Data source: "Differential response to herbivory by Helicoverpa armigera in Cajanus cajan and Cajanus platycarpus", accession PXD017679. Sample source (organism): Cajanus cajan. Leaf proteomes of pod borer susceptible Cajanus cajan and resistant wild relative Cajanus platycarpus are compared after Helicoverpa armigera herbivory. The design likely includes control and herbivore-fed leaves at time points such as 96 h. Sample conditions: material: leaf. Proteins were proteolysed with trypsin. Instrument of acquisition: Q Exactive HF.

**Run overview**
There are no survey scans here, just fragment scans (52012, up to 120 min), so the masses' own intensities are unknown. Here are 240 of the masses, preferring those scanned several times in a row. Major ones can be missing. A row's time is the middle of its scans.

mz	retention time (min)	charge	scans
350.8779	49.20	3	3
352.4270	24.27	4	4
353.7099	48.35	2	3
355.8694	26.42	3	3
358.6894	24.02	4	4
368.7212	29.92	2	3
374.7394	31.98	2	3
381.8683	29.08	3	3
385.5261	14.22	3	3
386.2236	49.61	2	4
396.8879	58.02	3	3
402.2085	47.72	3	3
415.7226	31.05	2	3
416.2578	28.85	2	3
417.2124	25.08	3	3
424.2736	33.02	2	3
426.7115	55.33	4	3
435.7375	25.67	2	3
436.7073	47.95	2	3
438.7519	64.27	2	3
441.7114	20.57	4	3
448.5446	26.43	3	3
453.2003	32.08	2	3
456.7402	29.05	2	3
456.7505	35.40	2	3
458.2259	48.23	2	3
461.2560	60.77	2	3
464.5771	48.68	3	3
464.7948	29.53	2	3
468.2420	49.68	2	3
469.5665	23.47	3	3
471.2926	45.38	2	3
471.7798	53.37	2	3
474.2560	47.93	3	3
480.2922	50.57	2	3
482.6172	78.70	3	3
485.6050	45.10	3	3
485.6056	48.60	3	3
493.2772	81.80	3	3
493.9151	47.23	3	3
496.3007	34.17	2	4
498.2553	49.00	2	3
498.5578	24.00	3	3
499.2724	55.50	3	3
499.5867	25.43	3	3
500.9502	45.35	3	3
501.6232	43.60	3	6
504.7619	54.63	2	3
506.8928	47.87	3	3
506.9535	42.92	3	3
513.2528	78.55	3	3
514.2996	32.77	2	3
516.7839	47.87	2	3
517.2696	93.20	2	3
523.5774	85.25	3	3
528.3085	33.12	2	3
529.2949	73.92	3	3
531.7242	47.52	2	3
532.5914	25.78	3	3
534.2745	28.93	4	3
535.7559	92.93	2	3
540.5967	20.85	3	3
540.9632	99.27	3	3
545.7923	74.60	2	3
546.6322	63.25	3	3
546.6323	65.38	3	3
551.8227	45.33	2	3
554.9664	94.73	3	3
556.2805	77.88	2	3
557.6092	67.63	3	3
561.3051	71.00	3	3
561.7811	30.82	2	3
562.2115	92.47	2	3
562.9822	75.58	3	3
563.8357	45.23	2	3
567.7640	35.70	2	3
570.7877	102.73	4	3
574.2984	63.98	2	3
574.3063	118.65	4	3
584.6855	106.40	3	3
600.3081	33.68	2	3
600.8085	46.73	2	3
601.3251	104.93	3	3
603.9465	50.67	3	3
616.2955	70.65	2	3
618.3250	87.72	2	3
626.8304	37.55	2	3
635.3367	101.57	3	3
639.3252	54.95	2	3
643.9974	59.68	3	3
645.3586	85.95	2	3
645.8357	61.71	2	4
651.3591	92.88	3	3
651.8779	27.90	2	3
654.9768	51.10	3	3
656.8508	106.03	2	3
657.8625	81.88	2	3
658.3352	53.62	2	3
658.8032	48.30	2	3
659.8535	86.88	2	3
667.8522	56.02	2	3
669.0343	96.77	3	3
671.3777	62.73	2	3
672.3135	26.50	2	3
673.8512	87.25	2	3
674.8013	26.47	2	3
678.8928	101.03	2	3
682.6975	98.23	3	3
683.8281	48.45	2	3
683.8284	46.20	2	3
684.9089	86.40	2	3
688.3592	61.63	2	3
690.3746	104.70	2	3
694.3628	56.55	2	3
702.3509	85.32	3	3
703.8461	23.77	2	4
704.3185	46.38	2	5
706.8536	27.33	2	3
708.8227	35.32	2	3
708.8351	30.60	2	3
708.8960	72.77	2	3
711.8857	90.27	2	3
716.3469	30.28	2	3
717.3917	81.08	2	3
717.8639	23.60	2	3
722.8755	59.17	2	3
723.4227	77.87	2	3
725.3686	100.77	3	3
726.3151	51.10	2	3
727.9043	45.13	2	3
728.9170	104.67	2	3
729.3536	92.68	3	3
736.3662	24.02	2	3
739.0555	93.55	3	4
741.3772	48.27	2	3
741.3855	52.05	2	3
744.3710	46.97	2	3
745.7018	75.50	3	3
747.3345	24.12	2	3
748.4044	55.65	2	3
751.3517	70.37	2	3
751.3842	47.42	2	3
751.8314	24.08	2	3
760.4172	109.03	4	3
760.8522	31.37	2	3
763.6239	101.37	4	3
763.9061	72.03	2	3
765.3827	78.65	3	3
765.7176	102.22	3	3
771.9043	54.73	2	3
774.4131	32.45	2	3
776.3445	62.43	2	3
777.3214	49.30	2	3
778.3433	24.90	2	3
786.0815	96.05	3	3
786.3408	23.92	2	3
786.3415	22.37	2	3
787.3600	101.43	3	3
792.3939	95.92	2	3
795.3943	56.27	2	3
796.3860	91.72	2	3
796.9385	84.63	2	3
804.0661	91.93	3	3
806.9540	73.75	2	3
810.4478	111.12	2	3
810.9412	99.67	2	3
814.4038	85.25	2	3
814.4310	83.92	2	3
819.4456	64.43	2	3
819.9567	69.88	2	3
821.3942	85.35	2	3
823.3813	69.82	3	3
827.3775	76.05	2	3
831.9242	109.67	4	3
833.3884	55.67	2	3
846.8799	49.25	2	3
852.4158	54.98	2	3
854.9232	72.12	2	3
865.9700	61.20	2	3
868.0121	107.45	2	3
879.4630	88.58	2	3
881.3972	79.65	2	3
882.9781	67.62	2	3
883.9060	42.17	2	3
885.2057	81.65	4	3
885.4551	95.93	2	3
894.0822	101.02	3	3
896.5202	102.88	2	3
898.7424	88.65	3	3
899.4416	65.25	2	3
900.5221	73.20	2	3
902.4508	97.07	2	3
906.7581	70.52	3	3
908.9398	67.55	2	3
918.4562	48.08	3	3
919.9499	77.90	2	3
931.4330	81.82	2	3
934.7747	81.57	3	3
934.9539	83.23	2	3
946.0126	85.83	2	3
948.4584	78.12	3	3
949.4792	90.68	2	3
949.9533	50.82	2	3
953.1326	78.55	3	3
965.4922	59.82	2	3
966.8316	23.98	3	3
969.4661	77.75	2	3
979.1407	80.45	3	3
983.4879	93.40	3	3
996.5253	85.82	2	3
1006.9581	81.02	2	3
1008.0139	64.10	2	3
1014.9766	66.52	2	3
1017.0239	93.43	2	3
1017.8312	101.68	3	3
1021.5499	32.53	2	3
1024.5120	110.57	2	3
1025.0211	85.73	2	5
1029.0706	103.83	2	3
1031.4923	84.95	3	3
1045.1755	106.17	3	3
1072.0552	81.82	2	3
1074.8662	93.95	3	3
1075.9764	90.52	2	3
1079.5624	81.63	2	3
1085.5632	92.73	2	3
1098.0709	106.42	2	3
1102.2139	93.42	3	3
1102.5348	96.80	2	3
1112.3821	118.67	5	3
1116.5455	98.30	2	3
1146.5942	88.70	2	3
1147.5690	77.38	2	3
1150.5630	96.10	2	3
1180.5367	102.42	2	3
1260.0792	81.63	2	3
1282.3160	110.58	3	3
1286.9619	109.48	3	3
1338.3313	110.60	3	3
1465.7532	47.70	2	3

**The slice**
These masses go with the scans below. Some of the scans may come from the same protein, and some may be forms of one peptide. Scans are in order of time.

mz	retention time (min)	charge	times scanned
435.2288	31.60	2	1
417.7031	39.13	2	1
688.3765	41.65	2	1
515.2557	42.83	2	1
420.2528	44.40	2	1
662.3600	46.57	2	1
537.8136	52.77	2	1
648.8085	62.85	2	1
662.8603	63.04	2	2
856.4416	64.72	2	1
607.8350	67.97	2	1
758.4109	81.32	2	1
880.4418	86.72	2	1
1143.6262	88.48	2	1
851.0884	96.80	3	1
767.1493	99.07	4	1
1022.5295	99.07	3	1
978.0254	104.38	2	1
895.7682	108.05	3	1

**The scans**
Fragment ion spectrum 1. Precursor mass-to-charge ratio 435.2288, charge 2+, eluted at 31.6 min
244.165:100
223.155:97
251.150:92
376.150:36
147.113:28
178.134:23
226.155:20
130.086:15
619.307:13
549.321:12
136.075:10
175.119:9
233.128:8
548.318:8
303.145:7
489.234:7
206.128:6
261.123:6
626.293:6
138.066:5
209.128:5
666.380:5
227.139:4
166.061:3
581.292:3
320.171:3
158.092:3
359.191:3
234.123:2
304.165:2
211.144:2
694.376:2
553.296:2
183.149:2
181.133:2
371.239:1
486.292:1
Possible identities:
#1 HLPYDPK (prob. 0.98)
Peak identities:
m/z 147.11: y(1)
m/z 244.17: y(2)
m/z 359.19: y(3)
m/z 619.31: y(5)
m/z 251.15: b(2)
m/z 626.29: b(5)
m/z 130.09: y(1)-NH3
m/z 226.16: y(2)-H2O
m/z 227.14: y(2)-NH3
m/z 223.16: a(2)
m/z 183.15: internal LP-CO
m/z 211.14: internal LP
m/z 233.13: internal PY-CO
m/z 261.12: internal PY
m/z 376.15: internal PYD
m/z 489.23: internal LPYD
m/z 136.08: Imm-Y

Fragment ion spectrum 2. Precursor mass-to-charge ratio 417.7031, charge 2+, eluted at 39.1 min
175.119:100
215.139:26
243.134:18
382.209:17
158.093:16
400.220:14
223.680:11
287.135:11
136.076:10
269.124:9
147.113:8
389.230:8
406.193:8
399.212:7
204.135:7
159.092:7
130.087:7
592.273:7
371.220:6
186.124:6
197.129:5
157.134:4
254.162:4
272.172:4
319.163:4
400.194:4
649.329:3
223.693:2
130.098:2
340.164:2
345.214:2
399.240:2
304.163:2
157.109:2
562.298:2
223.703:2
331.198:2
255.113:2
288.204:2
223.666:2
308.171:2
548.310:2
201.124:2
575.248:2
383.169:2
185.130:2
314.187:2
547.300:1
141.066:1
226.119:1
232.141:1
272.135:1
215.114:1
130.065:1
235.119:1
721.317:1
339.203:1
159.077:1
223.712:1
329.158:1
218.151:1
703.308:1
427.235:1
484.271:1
Possible identities:
#1 LEWSDGK (prob. 0.99)
Peak identities:
m/z 147.11: y(1)
m/z 204.14: y(2)
m/z 319.16: y(3)
m/z 406.19: y(4)
m/z 592.27: y(5)
m/z 721.32: y(6)
m/z 243.13: b(2)
m/z 130.09: y(1)-NH3
m/z 186.12: y(2)-H2O
m/z 575.25: y(5)-NH3
m/z 703.31: y(6)-H2O
m/z 215.14: a(2)
m/z 159.09: Imm-W

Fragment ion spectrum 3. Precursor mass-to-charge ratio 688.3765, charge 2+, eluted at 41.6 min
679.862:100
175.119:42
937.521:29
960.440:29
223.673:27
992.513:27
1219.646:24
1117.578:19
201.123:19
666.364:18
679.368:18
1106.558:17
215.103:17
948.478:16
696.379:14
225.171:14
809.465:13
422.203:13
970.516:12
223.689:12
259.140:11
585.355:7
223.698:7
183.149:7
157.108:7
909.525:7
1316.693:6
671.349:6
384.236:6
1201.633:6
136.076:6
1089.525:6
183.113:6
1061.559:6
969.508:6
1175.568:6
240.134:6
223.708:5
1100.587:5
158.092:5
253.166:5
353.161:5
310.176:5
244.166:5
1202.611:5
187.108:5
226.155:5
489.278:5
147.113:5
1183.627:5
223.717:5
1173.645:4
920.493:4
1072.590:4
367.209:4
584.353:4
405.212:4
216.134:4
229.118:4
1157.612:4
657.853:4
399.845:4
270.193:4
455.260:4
Possible identities:
#1 RLNPNTLQYTR (prob. 0.99)
Peak identities:
m/z 175.12: y(1)
m/z 992.51: y(8)
m/z 1106.56: y(9)
m/z 1219.65: y(10)
m/z 270.19: b(2)
m/z 384.24: b(3)
m/z 696.38: b(6)
m/z 809.47: b(7)
m/z 937.52: b(8)
m/z 1100.59: b(9)
m/z 1201.63: b(10)
m/z 157.11: y(1)-H2O
m/z 158.09: y(1)-NH3
m/z 259.14: y(2)-NH3
m/z 422.20: y(3)-NH3
m/z 1089.53: y(9)-NH3
m/z 1202.61: y(10)-NH3
m/z 253.17: b(2)-NH3
m/z 367.21: b(3)-NH3
m/z 920.49: b(8)-NH3
m/z 1183.63: b(10)-H2O
m/z 909.53: a(8)
m/z 1072.59: a(9)
m/z 1173.65: a(10)
m/z 679.37: precursor-H2O^2
m/z 679.86: precursor-NH3^2
m/z 405.21: internal LQY
m/z 136.08: Imm-Y

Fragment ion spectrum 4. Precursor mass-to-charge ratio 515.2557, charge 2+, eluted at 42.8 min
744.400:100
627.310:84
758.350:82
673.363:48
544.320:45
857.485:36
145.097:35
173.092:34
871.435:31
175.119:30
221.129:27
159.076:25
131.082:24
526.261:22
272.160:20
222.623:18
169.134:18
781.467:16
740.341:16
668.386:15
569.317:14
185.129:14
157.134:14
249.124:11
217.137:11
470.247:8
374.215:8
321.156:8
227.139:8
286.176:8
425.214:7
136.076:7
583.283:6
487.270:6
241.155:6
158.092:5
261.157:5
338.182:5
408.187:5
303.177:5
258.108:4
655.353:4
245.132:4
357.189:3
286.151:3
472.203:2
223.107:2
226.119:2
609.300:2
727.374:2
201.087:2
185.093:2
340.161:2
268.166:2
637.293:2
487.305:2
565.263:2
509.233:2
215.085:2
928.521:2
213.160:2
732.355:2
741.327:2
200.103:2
Possible identities:
#1 SALMTTSYR (prob. 0.99)
Peak identities:
m/z 175.12: y(1)
m/z 338.18: y(2)
m/z 425.21: y(3)
m/z 526.26: y(4)
m/z 627.31: y(5)
m/z 758.35: y(6)
m/z 871.44: y(7)
m/z 159.08: b(2)
m/z 272.16: b(3)
m/z 158.09: y(1)-NH3
m/z 321.16: y(2)-NH3
m/z 408.19: y(3)-NH3
m/z 509.23: y(4)-NH3
m/z 609.30: y(5)-H2O
m/z 740.34: y(6)-H2O
m/z 741.33: y(6)-NH3
m/z 131.08: a(2)
m/z 136.08: Imm-Y

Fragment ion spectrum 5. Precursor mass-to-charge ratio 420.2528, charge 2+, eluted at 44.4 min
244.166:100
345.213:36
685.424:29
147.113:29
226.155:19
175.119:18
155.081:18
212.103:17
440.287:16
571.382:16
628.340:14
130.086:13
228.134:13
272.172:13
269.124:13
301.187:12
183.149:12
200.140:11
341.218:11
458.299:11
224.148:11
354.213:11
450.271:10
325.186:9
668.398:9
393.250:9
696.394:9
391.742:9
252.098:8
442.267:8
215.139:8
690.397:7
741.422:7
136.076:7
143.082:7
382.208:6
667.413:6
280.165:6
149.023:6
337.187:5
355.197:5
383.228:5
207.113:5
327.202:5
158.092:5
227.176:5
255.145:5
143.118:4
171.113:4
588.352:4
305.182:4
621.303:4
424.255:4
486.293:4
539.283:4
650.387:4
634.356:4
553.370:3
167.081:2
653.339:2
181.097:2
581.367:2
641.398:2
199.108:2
Possible identities:
#1 GPNLLTPK (prob. 0.99)
Peak identities:
m/z 147.11: y(1)
m/z 244.17: y(2)
m/z 345.21: y(3)
m/z 458.30: y(4)
m/z 571.38: y(5)
m/z 685.42: y(6)
m/z 391.74: y(7)^2
m/z 155.08: b(2)
m/z 269.12: b(3)
m/z 382.21: b(4)
m/z 130.09: y(1)-NH3
m/z 226.16: y(2)-H2O
m/z 327.20: y(3)-H2O
m/z 440.29: y(4)-H2O
m/z 553.37: y(5)-H2O
m/z 667.41: y(6)-H2O
m/z 668.40: y(6)-NH3
m/z 383.23: y(7)-NH3^2
m/z 252.10: b(3)-NH3
m/z 354.21: a(4)
m/z 171.11: internal TP-CO
m/z 181.10: internal TP-H2O
m/z 199.11: internal TP
m/z 200.14: internal NL-CO
m/z 212.10: internal PN
m/z 215.14: internal LT
m/z 227.18: internal LL
m/z 228.13: internal NL
m/z 325.19: internal PNL
m/z 341.22: internal NLL
m/z 442.27: internal NLLT

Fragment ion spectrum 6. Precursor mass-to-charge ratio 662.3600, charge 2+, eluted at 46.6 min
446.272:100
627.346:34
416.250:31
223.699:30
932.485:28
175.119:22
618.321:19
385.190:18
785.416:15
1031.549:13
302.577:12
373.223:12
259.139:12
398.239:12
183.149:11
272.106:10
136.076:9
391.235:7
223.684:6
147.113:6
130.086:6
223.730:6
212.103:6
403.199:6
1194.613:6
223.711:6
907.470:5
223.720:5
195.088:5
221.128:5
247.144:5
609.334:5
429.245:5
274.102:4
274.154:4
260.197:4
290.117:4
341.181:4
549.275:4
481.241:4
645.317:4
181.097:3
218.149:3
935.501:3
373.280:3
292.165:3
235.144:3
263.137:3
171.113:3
Possible identities:
#1 KYVFSAPNPTAK isolated at M+1 (prob. 0.99)
Peak identities:
m/z 147.11: y(1)
m/z 218.15: y(2)
m/z 416.25: y(4)
m/z 627.35: y(6)
m/z 785.42: y(8)
m/z 932.49: y(9)
m/z 1031.55: y(10)
m/z 1194.61: y(11)
m/z 292.17: b(2)
m/z 391.24: b(3)
m/z 907.47: b(8)
m/z 130.09: y(1)-NH3
m/z 398.24: y(4)-H2O
m/z 609.33: y(6)-H2O
m/z 341.18: y(7)-NH3^2
m/z 274.15: b(2)-H2O
m/z 373.22: b(3)-H2O
m/z 403.20: internal FSAP
m/z 481.24: internal PNPTA
m/z 136.08: Imm-Y

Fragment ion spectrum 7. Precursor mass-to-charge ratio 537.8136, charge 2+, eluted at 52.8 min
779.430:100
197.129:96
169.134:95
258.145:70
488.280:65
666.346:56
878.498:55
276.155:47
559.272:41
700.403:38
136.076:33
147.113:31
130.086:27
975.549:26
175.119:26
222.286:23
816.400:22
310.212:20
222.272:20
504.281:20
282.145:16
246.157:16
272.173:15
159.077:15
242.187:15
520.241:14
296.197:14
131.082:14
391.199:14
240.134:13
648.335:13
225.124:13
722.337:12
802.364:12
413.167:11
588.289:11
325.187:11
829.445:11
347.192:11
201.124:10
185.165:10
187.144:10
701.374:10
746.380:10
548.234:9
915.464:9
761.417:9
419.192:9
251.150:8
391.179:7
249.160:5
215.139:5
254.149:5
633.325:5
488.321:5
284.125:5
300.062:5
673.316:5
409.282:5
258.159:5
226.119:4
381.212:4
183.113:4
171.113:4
Possible identities:
#1 VPVIKFDEK (prob. 0.99)
Peak identities:
m/z 147.11: y(1)
m/z 276.16: y(2)
m/z 391.18: y(3)
m/z 666.35: y(5)
m/z 779.43: y(6)
m/z 878.50: y(7)
m/z 975.55: y(8)
m/z 488.28: y(8)^2
m/z 197.13: b(2)
m/z 296.20: b(3)
m/z 409.28: b(4)
m/z 130.09: y(1)-NH3
m/z 258.15: y(2)-H2O
m/z 520.24: y(4)-H2O
m/z 648.34: y(5)-H2O
m/z 761.42: y(6)-H2O
m/z 381.21: y(6)-H2O^2
m/z 169.13: a(2)
m/z 242.19: internal IK
m/z 310.21: internal PVI
m/z 391.20: internal KFD
m/z 488.32: internal VIKF
m/z 504.28: internal IKFD
m/z 700.40: internal PVIKFD

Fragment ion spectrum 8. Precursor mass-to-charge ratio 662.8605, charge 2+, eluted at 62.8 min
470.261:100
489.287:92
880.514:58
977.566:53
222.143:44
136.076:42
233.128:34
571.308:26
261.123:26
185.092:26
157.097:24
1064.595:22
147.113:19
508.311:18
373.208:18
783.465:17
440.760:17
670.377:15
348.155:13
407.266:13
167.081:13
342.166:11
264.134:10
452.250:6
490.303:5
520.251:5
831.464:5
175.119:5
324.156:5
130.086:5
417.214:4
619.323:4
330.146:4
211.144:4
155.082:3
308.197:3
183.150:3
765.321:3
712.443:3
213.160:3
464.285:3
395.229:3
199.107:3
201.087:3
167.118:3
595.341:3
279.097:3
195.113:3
Possible identities:
#1 YPSPPLVTPPEK (prob. 0.99)
Peak identities:
m/z 147.11: y(1)
m/z 373.21: y(3)
m/z 470.26: y(4)
m/z 571.31: y(5)
m/z 670.38: y(6)
m/z 783.47: y(7)
m/z 880.51: y(8)
m/z 440.76: y(8)^2
m/z 977.57: y(9)
m/z 489.29: y(9)^2
m/z 1064.60: y(10)
m/z 261.12: b(2)
m/z 348.16: b(3)
m/z 130.09: y(1)-NH3
m/z 452.25: y(4)-H2O
m/z 330.15: b(3)-H2O
m/z 233.13: a(2)
m/z 157.10: internal PS-CO
m/z 167.08: internal PS-H2O
m/z 167.12: internal PP-CO
m/z 183.15: internal PL-CO
m/z 185.09: internal PS
m/z 195.11: internal PP
m/z 199.11: internal TP
m/z 211.14: internal PL
m/z 213.16: internal LV
m/z 308.20: internal PPL
m/z 324.16: internal PPE
m/z 395.23: internal SPPL
m/z 407.27: internal PPLV
m/z 508.31: internal PPLVT
m/z 136.08: Imm-Y

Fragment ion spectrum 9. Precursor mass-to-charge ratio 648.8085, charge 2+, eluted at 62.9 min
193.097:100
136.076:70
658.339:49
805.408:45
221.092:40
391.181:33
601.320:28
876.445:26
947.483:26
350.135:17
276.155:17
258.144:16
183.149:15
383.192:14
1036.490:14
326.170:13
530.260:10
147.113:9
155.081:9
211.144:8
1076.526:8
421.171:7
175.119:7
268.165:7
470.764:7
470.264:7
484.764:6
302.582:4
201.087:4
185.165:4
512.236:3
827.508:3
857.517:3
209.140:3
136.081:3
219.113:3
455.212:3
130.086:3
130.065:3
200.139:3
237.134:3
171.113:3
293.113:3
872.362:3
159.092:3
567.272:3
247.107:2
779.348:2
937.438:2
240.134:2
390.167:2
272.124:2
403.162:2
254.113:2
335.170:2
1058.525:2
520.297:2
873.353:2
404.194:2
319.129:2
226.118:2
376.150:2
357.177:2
Possible identities:
#1 GYEAAFGPIDEK (prob. 0.99)
Peak identities:
m/z 147.11: y(1)
m/z 276.16: y(2)
m/z 391.18: y(3)
m/z 601.32: y(5)
m/z 658.34: y(6)
m/z 805.41: y(7)
m/z 876.45: y(8)
m/z 947.48: y(9)
m/z 1076.53: y(10)
m/z 221.09: b(2)
m/z 350.14: b(3)
m/z 421.17: b(4)
m/z 130.09: y(1)-NH3
m/z 258.14: y(2)-H2O
m/z 403.16: b(4)-H2O
m/z 193.10: a(2)
m/z 155.08: internal GP
m/z 183.15: internal PI-CO
m/z 201.09: internal EA
m/z 211.14: internal PI
m/z 219.11: internal AF
m/z 254.11: internal EAA-H2O
m/z 268.17: internal GPI
m/z 272.12: internal EAA
m/z 293.11: internal YE
m/z 326.17: internal PID
m/z 383.19: internal GPID
m/z 455.21: internal PIDE
m/z 136.08: Imm-Y

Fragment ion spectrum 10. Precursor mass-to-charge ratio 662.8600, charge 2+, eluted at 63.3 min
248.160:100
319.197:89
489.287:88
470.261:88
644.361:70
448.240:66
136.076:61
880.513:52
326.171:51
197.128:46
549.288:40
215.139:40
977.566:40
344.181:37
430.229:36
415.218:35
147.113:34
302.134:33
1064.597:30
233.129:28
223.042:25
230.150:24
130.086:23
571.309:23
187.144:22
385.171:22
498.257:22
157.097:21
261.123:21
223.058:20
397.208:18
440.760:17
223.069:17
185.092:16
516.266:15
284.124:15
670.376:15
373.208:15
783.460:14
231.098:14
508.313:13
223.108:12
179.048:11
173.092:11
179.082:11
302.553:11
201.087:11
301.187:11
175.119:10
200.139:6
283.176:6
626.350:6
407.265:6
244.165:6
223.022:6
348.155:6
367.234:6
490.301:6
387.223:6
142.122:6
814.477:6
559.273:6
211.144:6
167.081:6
Same precursor as scan 8. The peaks in common include scan 8's y(5), y(6), y(7), y(8), y(8)^2, y(9), y(9)^2 and y(10).
Possible identities:
#1 YPSPPLVTPPEK (prob. 0.99)
Peak identities:
m/z 147.11: y(1)
m/z 373.21: y(3)
m/z 470.26: y(4)
m/z 571.31: y(5)
m/z 670.38: y(6)
m/z 783.46: y(7)
m/z 880.51: y(8)
m/z 440.76: y(8)^2
m/z 977.57: y(9)
m/z 489.29: y(9)^2
m/z 1064.60: y(10)
m/z 261.12: b(2)
m/z 348.16: b(3)
m/z 130.09: y(1)-NH3
m/z 233.13: a(2)
m/z 407.27: internal PPLV
m/z 508.31: internal PPLVT
m/z 136.08: Imm-Y

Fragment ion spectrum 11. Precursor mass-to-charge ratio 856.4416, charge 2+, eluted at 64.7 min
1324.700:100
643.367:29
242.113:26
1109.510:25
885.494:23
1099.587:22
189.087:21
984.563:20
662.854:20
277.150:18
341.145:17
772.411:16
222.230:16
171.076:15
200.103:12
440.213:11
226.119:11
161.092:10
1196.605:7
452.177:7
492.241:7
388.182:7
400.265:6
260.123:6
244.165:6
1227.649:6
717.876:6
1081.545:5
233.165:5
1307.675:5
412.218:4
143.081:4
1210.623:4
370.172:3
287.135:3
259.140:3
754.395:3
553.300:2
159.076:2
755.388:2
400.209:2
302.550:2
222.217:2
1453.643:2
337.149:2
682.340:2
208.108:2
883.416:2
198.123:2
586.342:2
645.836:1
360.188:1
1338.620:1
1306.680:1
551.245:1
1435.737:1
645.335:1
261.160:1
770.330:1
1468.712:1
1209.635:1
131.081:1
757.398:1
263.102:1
Possible identities:
#1 TSAQPQDVIEGWRPK (prob. 0.99)
Peak identities:
m/z 244.17: y(2)
m/z 400.27: y(3)
m/z 586.34: y(4)
m/z 643.37: y(5)
m/z 772.41: y(6)
m/z 885.49: y(7)
m/z 984.56: y(8)
m/z 1099.59: y(9)
m/z 1227.65: y(10)
m/z 1324.70: y(11)
m/z 662.85: y(11)^2
m/z 189.09: b(2)
m/z 260.12: b(3)
m/z 388.18: b(4)
m/z 1468.71: b(13)
m/z 754.40: y(6)-H2O
m/z 755.39: y(6)-NH3
m/z 1209.64: y(10)-H2O
m/z 1210.62: y(10)-NH3
m/z 1306.68: y(11)-H2O
m/z 1307.68: y(11)-NH3
m/z 1435.74: y(12)-NH3
m/z 717.88: y(12)-H2O^2
m/z 171.08: b(2)-H2O
m/z 242.11: b(3)-H2O
m/z 370.17: b(4)-H2O
m/z 1109.51: b(11)-NH3
m/z 161.09: a(2)
m/z 360.19: a(4)
m/z 131.08: internal SA-CO
m/z 159.08: internal SA
m/z 198.12: internal QP-CO
m/z 200.10: internal AQ
m/z 226.12: internal QP
m/z 287.14: internal SAQ
m/z 341.15: internal PQD
m/z 400.21: internal GWR
m/z 440.21: internal PQDV
m/z 553.30: internal PQDVI
m/z 682.34: internal PQDVIE

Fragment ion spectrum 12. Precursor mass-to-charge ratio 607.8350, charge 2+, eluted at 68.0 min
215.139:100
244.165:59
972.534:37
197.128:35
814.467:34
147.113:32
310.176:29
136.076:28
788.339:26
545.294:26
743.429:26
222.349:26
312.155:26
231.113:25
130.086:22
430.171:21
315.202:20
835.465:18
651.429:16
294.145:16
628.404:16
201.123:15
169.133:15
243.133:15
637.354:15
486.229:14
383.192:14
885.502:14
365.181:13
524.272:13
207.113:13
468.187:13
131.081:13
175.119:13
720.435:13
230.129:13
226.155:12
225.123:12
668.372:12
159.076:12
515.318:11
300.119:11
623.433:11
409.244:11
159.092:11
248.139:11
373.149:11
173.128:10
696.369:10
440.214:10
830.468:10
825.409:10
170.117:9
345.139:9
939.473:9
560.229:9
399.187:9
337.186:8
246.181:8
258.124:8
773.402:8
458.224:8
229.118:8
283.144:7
Possible identities:
#1 EISAADLSLAPK (prob. 0.99)
Peak identities:
m/z 147.11: y(1)
m/z 244.17: y(2)
m/z 315.20: y(3)
m/z 515.32: y(5)
m/z 628.40: y(6)
m/z 743.43: y(7)
m/z 814.47: y(8)
m/z 885.50: y(9)
m/z 972.53: y(10)
m/z 243.13: b(2)
m/z 130.09: y(1)-NH3
m/z 226.16: y(2)-H2O
m/z 225.12: b(2)-H2O
m/z 312.16: b(3)-H2O
m/z 383.19: b(4)-H2O
m/z 215.14: a(2)
m/z 345.14: internal SAAD

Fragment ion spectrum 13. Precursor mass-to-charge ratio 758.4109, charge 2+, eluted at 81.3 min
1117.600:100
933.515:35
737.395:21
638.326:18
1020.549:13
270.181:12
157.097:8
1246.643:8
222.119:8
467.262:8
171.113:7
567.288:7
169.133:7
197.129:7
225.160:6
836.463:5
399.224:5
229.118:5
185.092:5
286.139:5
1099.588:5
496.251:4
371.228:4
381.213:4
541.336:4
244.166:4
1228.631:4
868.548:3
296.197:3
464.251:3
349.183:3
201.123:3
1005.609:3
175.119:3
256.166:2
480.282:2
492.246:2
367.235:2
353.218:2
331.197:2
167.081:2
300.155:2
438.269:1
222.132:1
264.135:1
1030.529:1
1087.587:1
Possible identities:
#1 LGVEPSPVVAAFSSR (prob. 0.99)
Peak identities:
m/z 175.12: y(1)
m/z 349.18: y(3)
m/z 496.25: y(4)
m/z 567.29: y(5)
m/z 638.33: y(6)
m/z 737.40: y(7)
m/z 836.46: y(8)
m/z 933.52: y(9)
m/z 467.26: y(9)^2
m/z 1020.55: y(10)
m/z 1117.60: y(11)
m/z 1246.64: y(12)
m/z 171.11: b(2)
m/z 270.18: b(3)
m/z 399.22: b(4)
m/z 1099.59: y(11)-H2O
m/z 1228.63: y(12)-H2O
m/z 381.21: b(4)-H2O
m/z 371.23: a(4)
m/z 157.10: internal GV
m/z 167.08: internal PS-H2O
m/z 169.13: internal PV-CO
m/z 185.09: internal PS
m/z 197.13: internal PV
m/z 201.12: internal VE-CO
m/z 229.12: internal VE
m/z 286.14: internal GVE
m/z 296.20: internal PVV
m/z 367.24: internal PVVA
m/z 438.27: internal PVVAA
m/z 480.28: internal PSPVV

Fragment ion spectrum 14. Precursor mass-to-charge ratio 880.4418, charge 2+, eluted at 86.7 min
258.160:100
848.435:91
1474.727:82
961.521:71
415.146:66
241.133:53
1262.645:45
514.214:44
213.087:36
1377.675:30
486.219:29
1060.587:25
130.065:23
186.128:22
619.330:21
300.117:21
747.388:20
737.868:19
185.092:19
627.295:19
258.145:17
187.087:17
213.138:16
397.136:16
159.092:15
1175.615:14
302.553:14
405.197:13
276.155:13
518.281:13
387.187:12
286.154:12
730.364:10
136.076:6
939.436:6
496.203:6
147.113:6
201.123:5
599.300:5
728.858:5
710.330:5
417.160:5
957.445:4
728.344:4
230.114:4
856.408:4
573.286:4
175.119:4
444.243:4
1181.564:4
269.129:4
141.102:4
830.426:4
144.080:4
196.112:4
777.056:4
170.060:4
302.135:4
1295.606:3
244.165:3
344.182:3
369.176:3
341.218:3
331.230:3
Possible identities:
#1 WVPDSDVITQTLEEK (prob. 0.99)
Peak identities:
m/z 147.11: y(1)
m/z 276.16: y(2)
m/z 405.20: y(3)
m/z 518.28: y(4)
m/z 619.33: y(5)
m/z 747.39: y(6)
m/z 848.44: y(7)
m/z 961.52: y(8)
m/z 1060.59: y(9)
m/z 1175.62: y(10)
m/z 1262.65: y(11)
m/z 1377.68: y(12)
m/z 1474.73: y(13)
m/z 737.87: y(13)^2
m/z 286.15: b(2)
m/z 258.15: y(2)-H2O
m/z 387.19: y(3)-H2O
m/z 730.36: y(6)-NH3
m/z 830.43: y(7)-H2O
m/z 728.86: y(13)-H2O^2
m/z 258.16: a(2)
m/z 185.09: internal PD-CO
m/z 213.09: internal PD
m/z 230.11: internal TQ
m/z 300.12: internal PDS
m/z 302.14: internal SDV
m/z 344.18: internal TLE
m/z 415.15: internal PDSD
m/z 417.16: internal DSDV
m/z 444.24: internal ITQT
m/z 514.21: internal PDSDV
m/z 627.30: internal PDSDVI
m/z 159.09: Imm-W

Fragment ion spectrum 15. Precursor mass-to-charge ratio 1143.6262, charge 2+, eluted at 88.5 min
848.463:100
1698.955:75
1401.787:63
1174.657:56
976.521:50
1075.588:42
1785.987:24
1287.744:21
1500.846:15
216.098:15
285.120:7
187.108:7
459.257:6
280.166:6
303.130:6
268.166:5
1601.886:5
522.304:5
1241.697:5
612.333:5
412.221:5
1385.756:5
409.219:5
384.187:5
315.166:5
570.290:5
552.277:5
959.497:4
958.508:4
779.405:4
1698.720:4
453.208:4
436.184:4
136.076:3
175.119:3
Possible identities:
#1 VSVSQSPTVNIVVQPQTLSFR (prob. 0.99)
Peak identities:
m/z 175.12: y(1)
m/z 409.22: y(3)
m/z 522.30: y(4)
m/z 848.46: y(7)
m/z 976.52: y(8)
m/z 1075.59: y(9)
m/z 1174.66: y(10)
m/z 1287.74: y(11)
m/z 1401.79: y(12)
m/z 1500.85: y(13)
m/z 1698.96: y(15)
m/z 1785.99: y(16)
m/z 187.11: b(2)
m/z 958.51: y(8)-H2O
m/z 959.50: y(8)-NH3
m/z 268.17: b(3)-H2O
m/z 570.29: b(6)-H2O
m/z 216.10: internal SQ
m/z 285.12: internal SQS-H2O
m/z 303.13: internal SQS
m/z 315.17: internal VSQ
m/z 412.22: internal PTVN

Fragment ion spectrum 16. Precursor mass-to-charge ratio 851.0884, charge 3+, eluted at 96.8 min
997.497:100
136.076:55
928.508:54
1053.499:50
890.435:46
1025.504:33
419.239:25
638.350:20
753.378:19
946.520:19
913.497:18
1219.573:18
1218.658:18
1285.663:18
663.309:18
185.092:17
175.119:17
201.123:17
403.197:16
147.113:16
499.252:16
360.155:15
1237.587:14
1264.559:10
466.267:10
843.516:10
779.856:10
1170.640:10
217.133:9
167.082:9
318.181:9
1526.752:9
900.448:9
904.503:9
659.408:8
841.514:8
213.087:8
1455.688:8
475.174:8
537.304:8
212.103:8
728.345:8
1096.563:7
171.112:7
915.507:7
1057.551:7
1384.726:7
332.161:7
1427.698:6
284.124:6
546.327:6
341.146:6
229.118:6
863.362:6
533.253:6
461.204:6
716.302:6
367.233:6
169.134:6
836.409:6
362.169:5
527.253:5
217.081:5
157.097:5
Possible identities:
#1 YRVEDLNYPSFAVPFDTAYGVK (prob. 0.99)
Peak identities:
m/z 147.11: y(1)
m/z 466.27: y(4)
m/z 537.30: y(5)
m/z 638.35: y(6)
m/z 753.38: y(7)
m/z 900.45: y(8)
m/z 997.50: y(9)
m/z 499.25: y(9)^2
m/z 1096.56: y(10)
m/z 419.24: b(3)
m/z 663.31: b(5)
m/z 332.16: b(5)^2
m/z 890.44: b(7)
m/z 1053.50: b(8)
m/z 527.25: b(8)^2
m/z 1237.59: b(10)
m/z 1455.69: b(12)
m/z 728.35: b(12)^2
m/z 1219.57: b(10)-H2O
m/z 1025.50: a(8)
m/z 1427.70: a(12)
m/z 157.10: internal GV
m/z 167.08: internal PS-H2O
m/z 185.09: internal PS
m/z 201.12: internal VE-CO
m/z 217.08: internal DT
m/z 229.12: internal VE
m/z 360.16: internal PFD
m/z 403.20: internal PSFA
m/z 461.20: internal PFDT
m/z 136.08: Imm-Y
Looks chimeric with: AVFVDLEPTVIDEVR, charge 2, m/z 851.46; its peaks: b(2) 171.11, y(1) 175.12, b(3) 318.18, y(8) 928.51, y(9) 1057.55, y(10) 1170.64, y(11) 1285.66, y(12) 1384.73

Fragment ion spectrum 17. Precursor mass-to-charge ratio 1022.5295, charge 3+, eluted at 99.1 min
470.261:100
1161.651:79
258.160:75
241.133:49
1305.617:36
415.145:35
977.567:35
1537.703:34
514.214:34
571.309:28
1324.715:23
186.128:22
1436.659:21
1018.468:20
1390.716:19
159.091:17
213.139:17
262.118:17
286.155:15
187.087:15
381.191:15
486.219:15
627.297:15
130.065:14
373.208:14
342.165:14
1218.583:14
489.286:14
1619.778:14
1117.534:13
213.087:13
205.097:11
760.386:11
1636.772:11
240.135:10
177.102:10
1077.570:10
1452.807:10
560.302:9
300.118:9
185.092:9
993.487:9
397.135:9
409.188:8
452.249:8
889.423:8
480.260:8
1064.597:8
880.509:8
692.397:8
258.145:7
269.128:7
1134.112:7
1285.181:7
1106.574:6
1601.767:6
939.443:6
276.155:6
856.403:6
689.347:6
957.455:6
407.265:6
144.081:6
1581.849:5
Compared with scan 14, this peptide measures about 1305.70 Da heavier. Recurring here: scan 14's b(2) and y(2). Shifted by that mass, divided by the ion's charge: that scan's y(1) to 1452.81 (y(13) here), y(13)^2 to 1390.72 (y(25)^2 here).
Possible identities:
#1 WVPDSDVITQTLEEKYPSPPLVTPPEK (prob. 0.99)
Peak identities:
m/z 276.16: y(2)
m/z 373.21: y(3)
m/z 470.26: y(4)
m/z 571.31: y(5)
m/z 880.51: y(8)
m/z 977.57: y(9)
m/z 489.29: y(9)^2
m/z 1064.60: y(10)
m/z 1161.65: y(11)
m/z 1324.72: y(12)
m/z 1452.81: y(13)
m/z 1581.85: y(14)
m/z 1077.57: y(19)^2
m/z 1134.11: y(20)^2
m/z 1390.72: y(25)^2
m/z 286.16: b(2)
m/z 258.15: y(2)-H2O
m/z 452.25: y(4)-H2O
m/z 258.16: a(2)
m/z 185.09: internal PS
m/z 213.09: internal PD
m/z 300.12: internal PDS
m/z 407.27: internal PPLV
m/z 415.15: internal PDSD
m/z 514.21: internal PDSDV
m/z 627.30: internal PDSDVI
m/z 159.09: Imm-W
Looks chimeric with: GFGFVTMSTVEEAENAVEK, charge 2, m/z 1022.98; its peaks: b(2) 205.10, b(3) 262.12, b(4) 409.19, y(5) 560.30, y(6) 689.35, y(7) 760.39, y(8) 889.42, y(9) 1018.47, y(10) 1117.53, y(11) 1218.58, y(12) 1305.62, y(13) 1436.66, y(14) 1537.70, y(15) 1636.77

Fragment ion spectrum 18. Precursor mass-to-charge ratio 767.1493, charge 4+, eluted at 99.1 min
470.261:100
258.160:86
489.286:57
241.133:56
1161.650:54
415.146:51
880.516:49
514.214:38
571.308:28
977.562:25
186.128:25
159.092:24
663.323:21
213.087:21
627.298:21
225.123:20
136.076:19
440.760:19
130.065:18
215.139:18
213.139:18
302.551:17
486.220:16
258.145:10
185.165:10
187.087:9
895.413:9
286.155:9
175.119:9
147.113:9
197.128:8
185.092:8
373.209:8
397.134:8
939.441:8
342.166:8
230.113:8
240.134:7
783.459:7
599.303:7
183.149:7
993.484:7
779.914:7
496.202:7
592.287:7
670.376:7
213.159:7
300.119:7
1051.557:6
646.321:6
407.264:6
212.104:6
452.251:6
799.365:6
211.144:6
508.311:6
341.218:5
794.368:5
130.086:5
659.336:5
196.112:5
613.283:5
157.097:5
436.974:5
The same neutral mass as scan 17, in a different charge state and at about the same time. Shared peaks include scan 17's b(2), y(3), y(4), y(5), y(8), y(9), y(9)^2 and y(11).
Possible identities:
#1 WVPDSDVITQTLEEKYPSPPLVTPPEK (prob. 0.90)
Peak identities:
m/z 147.11: y(1)
m/z 373.21: y(3)
m/z 470.26: y(4)
m/z 571.31: y(5)
m/z 670.38: y(6)
m/z 783.46: y(7)
m/z 880.52: y(8)
m/z 440.76: y(8)^2
m/z 977.56: y(9)
m/z 489.29: y(9)^2
m/z 1161.65: y(11)
m/z 286.16: b(2)
m/z 799.37: b(7)
m/z 130.09: y(1)-NH3
m/z 258.15: y(2)-H2O
m/z 452.25: y(4)-H2O
m/z 258.16: a(2)
m/z 157.10: internal PS-CO
m/z 183.15: internal PL-CO
m/z 185.09: internal PS
m/z 185.17: internal VI-CO
m/z 197.13: internal VP
m/z 211.14: internal PL
m/z 212.10: internal TQ-H2O
m/z 213.09: internal PD
m/z 213.16: internal VI
m/z 215.14: internal IT
m/z 230.11: internal TQ
m/z 300.12: internal PDS
m/z 407.26: internal PPLV
m/z 415.15: internal PDSD
m/z 508.31: internal PPLVT
m/z 514.21: internal PDSDV
m/z 627.30: internal PDSDVI
m/z 136.08: Imm-Y
m/z 159.09: Imm-W

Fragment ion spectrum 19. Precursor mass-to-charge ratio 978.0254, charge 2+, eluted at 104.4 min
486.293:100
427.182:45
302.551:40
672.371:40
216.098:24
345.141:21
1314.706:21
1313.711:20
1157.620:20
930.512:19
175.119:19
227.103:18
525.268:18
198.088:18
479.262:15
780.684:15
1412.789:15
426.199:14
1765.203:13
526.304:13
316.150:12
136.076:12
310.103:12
Possible identities:
#1 QSEVVVGVLDTGVWPELK (prob. 0.90)
Peak identities:
m/z 486.29: y(4)
m/z 672.37: y(5)
m/z 1157.62: y(10)
m/z 1313.71: y(12)
m/z 1412.79: y(13)
m/z 216.10: b(2)
m/z 345.14: b(3)
m/z 198.09: b(2)-H2O
m/z 426.20: b(4)-H2O
m/z 427.18: b(4)-NH3
m/z 525.27: b(5)-H2O
m/z 227.10: internal PE
m/z 316.15: internal SEV
m/z 1314.71: y(12) M+1

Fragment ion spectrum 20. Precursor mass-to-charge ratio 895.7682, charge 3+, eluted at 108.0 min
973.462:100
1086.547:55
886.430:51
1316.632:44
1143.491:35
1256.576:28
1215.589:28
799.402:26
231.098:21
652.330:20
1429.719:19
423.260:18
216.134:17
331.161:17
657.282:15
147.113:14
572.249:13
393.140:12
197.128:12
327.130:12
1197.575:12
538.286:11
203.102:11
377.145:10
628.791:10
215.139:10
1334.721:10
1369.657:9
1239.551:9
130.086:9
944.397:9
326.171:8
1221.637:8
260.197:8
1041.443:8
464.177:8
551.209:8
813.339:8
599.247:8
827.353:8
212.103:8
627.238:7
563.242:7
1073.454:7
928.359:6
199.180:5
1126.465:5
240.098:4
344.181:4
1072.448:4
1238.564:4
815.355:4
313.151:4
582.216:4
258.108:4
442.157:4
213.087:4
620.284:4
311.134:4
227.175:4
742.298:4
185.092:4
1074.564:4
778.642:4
Possible identities:
#1 SKDPNDGTEQALLTELSSFNDYIK (prob. 0.99)
Peak identities:
m/z 147.11: y(1)
m/z 260.20: y(2)
m/z 423.26: y(3)
m/z 538.29: y(4)
m/z 652.33: y(5)
m/z 799.40: y(6)
m/z 886.43: y(7)
m/z 973.46: y(8)
m/z 1086.55: y(9)
m/z 1215.59: y(10)
m/z 1316.63: y(11)
m/z 1429.72: y(12)
m/z 216.13: b(2)
m/z 331.16: b(3)
m/z 657.28: b(6)
m/z 815.36: b(8)
m/z 944.40: b(9)
m/z 1072.45: b(10)
m/z 1143.49: b(11)
m/z 572.25: b(11)^2
m/z 1256.58: b(12)
m/z 628.79: b(12)^2
m/z 1369.66: b(13)
m/z 130.09: y(1)-NH3
m/z 1197.58: y(10)-H2O
m/z 313.15: b(3)-H2O
m/z 1126.47: b(11)-NH3
m/z 563.24: b(11)-H2O^2
m/z 1238.56: b(12)-H2O
m/z 1239.55: b(12)-NH3
m/z 185.09: internal DP-CO
m/z 197.13: internal LT-H2O
m/z 199.18: internal LL-CO
m/z 203.10: internal TE-CO
m/z 212.10: internal PN
m/z 213.09: internal DP
m/z 215.14: internal LT
m/z 227.18: internal LL
m/z 231.10: internal TE
m/z 240.10: internal EQ-H2O
m/z 258.11: internal EQ
m/z 326.17: internal LTE-H2O
m/z 327.13: internal DPN
m/z 344.18: internal LTE
m/z 377.15: internal FND
m/z 393.14: internal NDY
m/z 442.16: internal DPND
m/z 464.18: internal SFND

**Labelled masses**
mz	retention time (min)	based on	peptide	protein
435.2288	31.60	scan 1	HLPYDPK	GST N-terminal domain-containing protein (A0A151U9E4)
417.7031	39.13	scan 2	LEWSDGK	Subtilisin-like protease (A0A151TTL4)
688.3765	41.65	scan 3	RLNPNTLQYTR	Subtilisin-like protease (A0A151TTL4)
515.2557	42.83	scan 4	SALMTTSYR	Subtilisin-like protease (A0A151TTL4)
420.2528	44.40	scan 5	GPNLLTPK	Subtilisin-like protease (A0A151TTL4)
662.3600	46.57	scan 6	KYVFSAPNPTAK isolated at M+1	Subtilisin-like protease (A0A151TTL4)
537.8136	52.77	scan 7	VPVIKFDEK	GST N-terminal domain-containing protein (A0A151U9E4)
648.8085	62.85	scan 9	GYEAAFGPIDEK	Subtilisin-like protease (A0A151TTL4)
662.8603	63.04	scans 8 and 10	YPSPPLVTPPEK	GST N-terminal domain-containing protein (A0A151U9E4)
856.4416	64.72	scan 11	TSAQPQDVIEGWRPK	GST N-terminal domain-containing protein (A0A151U9E4)
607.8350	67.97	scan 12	EISAADLSLAPK	GST N-terminal domain-containing protein (A0A151U9E4)
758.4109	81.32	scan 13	LGVEPSPVVAAFSSR	Subtilisin-like protease (A0A151TTL4)
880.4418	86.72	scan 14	WVPDSDVITQTLEEK	GST N-terminal domain-containing protein (A0A151U9E4)
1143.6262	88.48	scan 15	VSVSQSPTVNIVVQPQTLSFR	Subtilisin-like protease (A0A151TTL4)
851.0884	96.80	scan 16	YRVEDLNYPSFAVPFDTAYGVK	Subtilisin-like protease (A0A151TTL4)
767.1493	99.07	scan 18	WVPDSDVITQTLEEKYPSPPLVTPPEK	GST N-terminal domain-containing protein (A0A151U9E4)
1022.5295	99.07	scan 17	WVPDSDVITQTLEEKYPSPPLVTPPEK	GST N-terminal domain-containing protein (A0A151U9E4)
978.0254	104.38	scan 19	QSEVVVGVLDTGVWPELK	Subtilisin-like protease (A0A151TTL4)
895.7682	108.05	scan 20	SKDPNDGTEQALLTELSSFNDYIK	GST N-terminal domain-containing protein (A0A151U9E4)

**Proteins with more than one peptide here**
- Scans 1, 7, 8, 10, 11, 12, 14, 17, 18 and 20: 8 peptides of GST N-terminal domain-containing protein (KK1_020158, A0A151U9E4). These scans cover residues 86-92, 112-147, 164-187, 197-208 and 247-261 of its 264 residues.
- Scans 2, 3, 4, 5, 6, 9, 13, 15, 16 and 19: 10 peptides of Subtilisin-like protease (KK1_009636, A0A151TTL4). These scans cover residues 132-149, 191-202, 461-472, 480-502, 571-579, 655-676, 682-692, 705-725 and 752-758 of its 770 residues.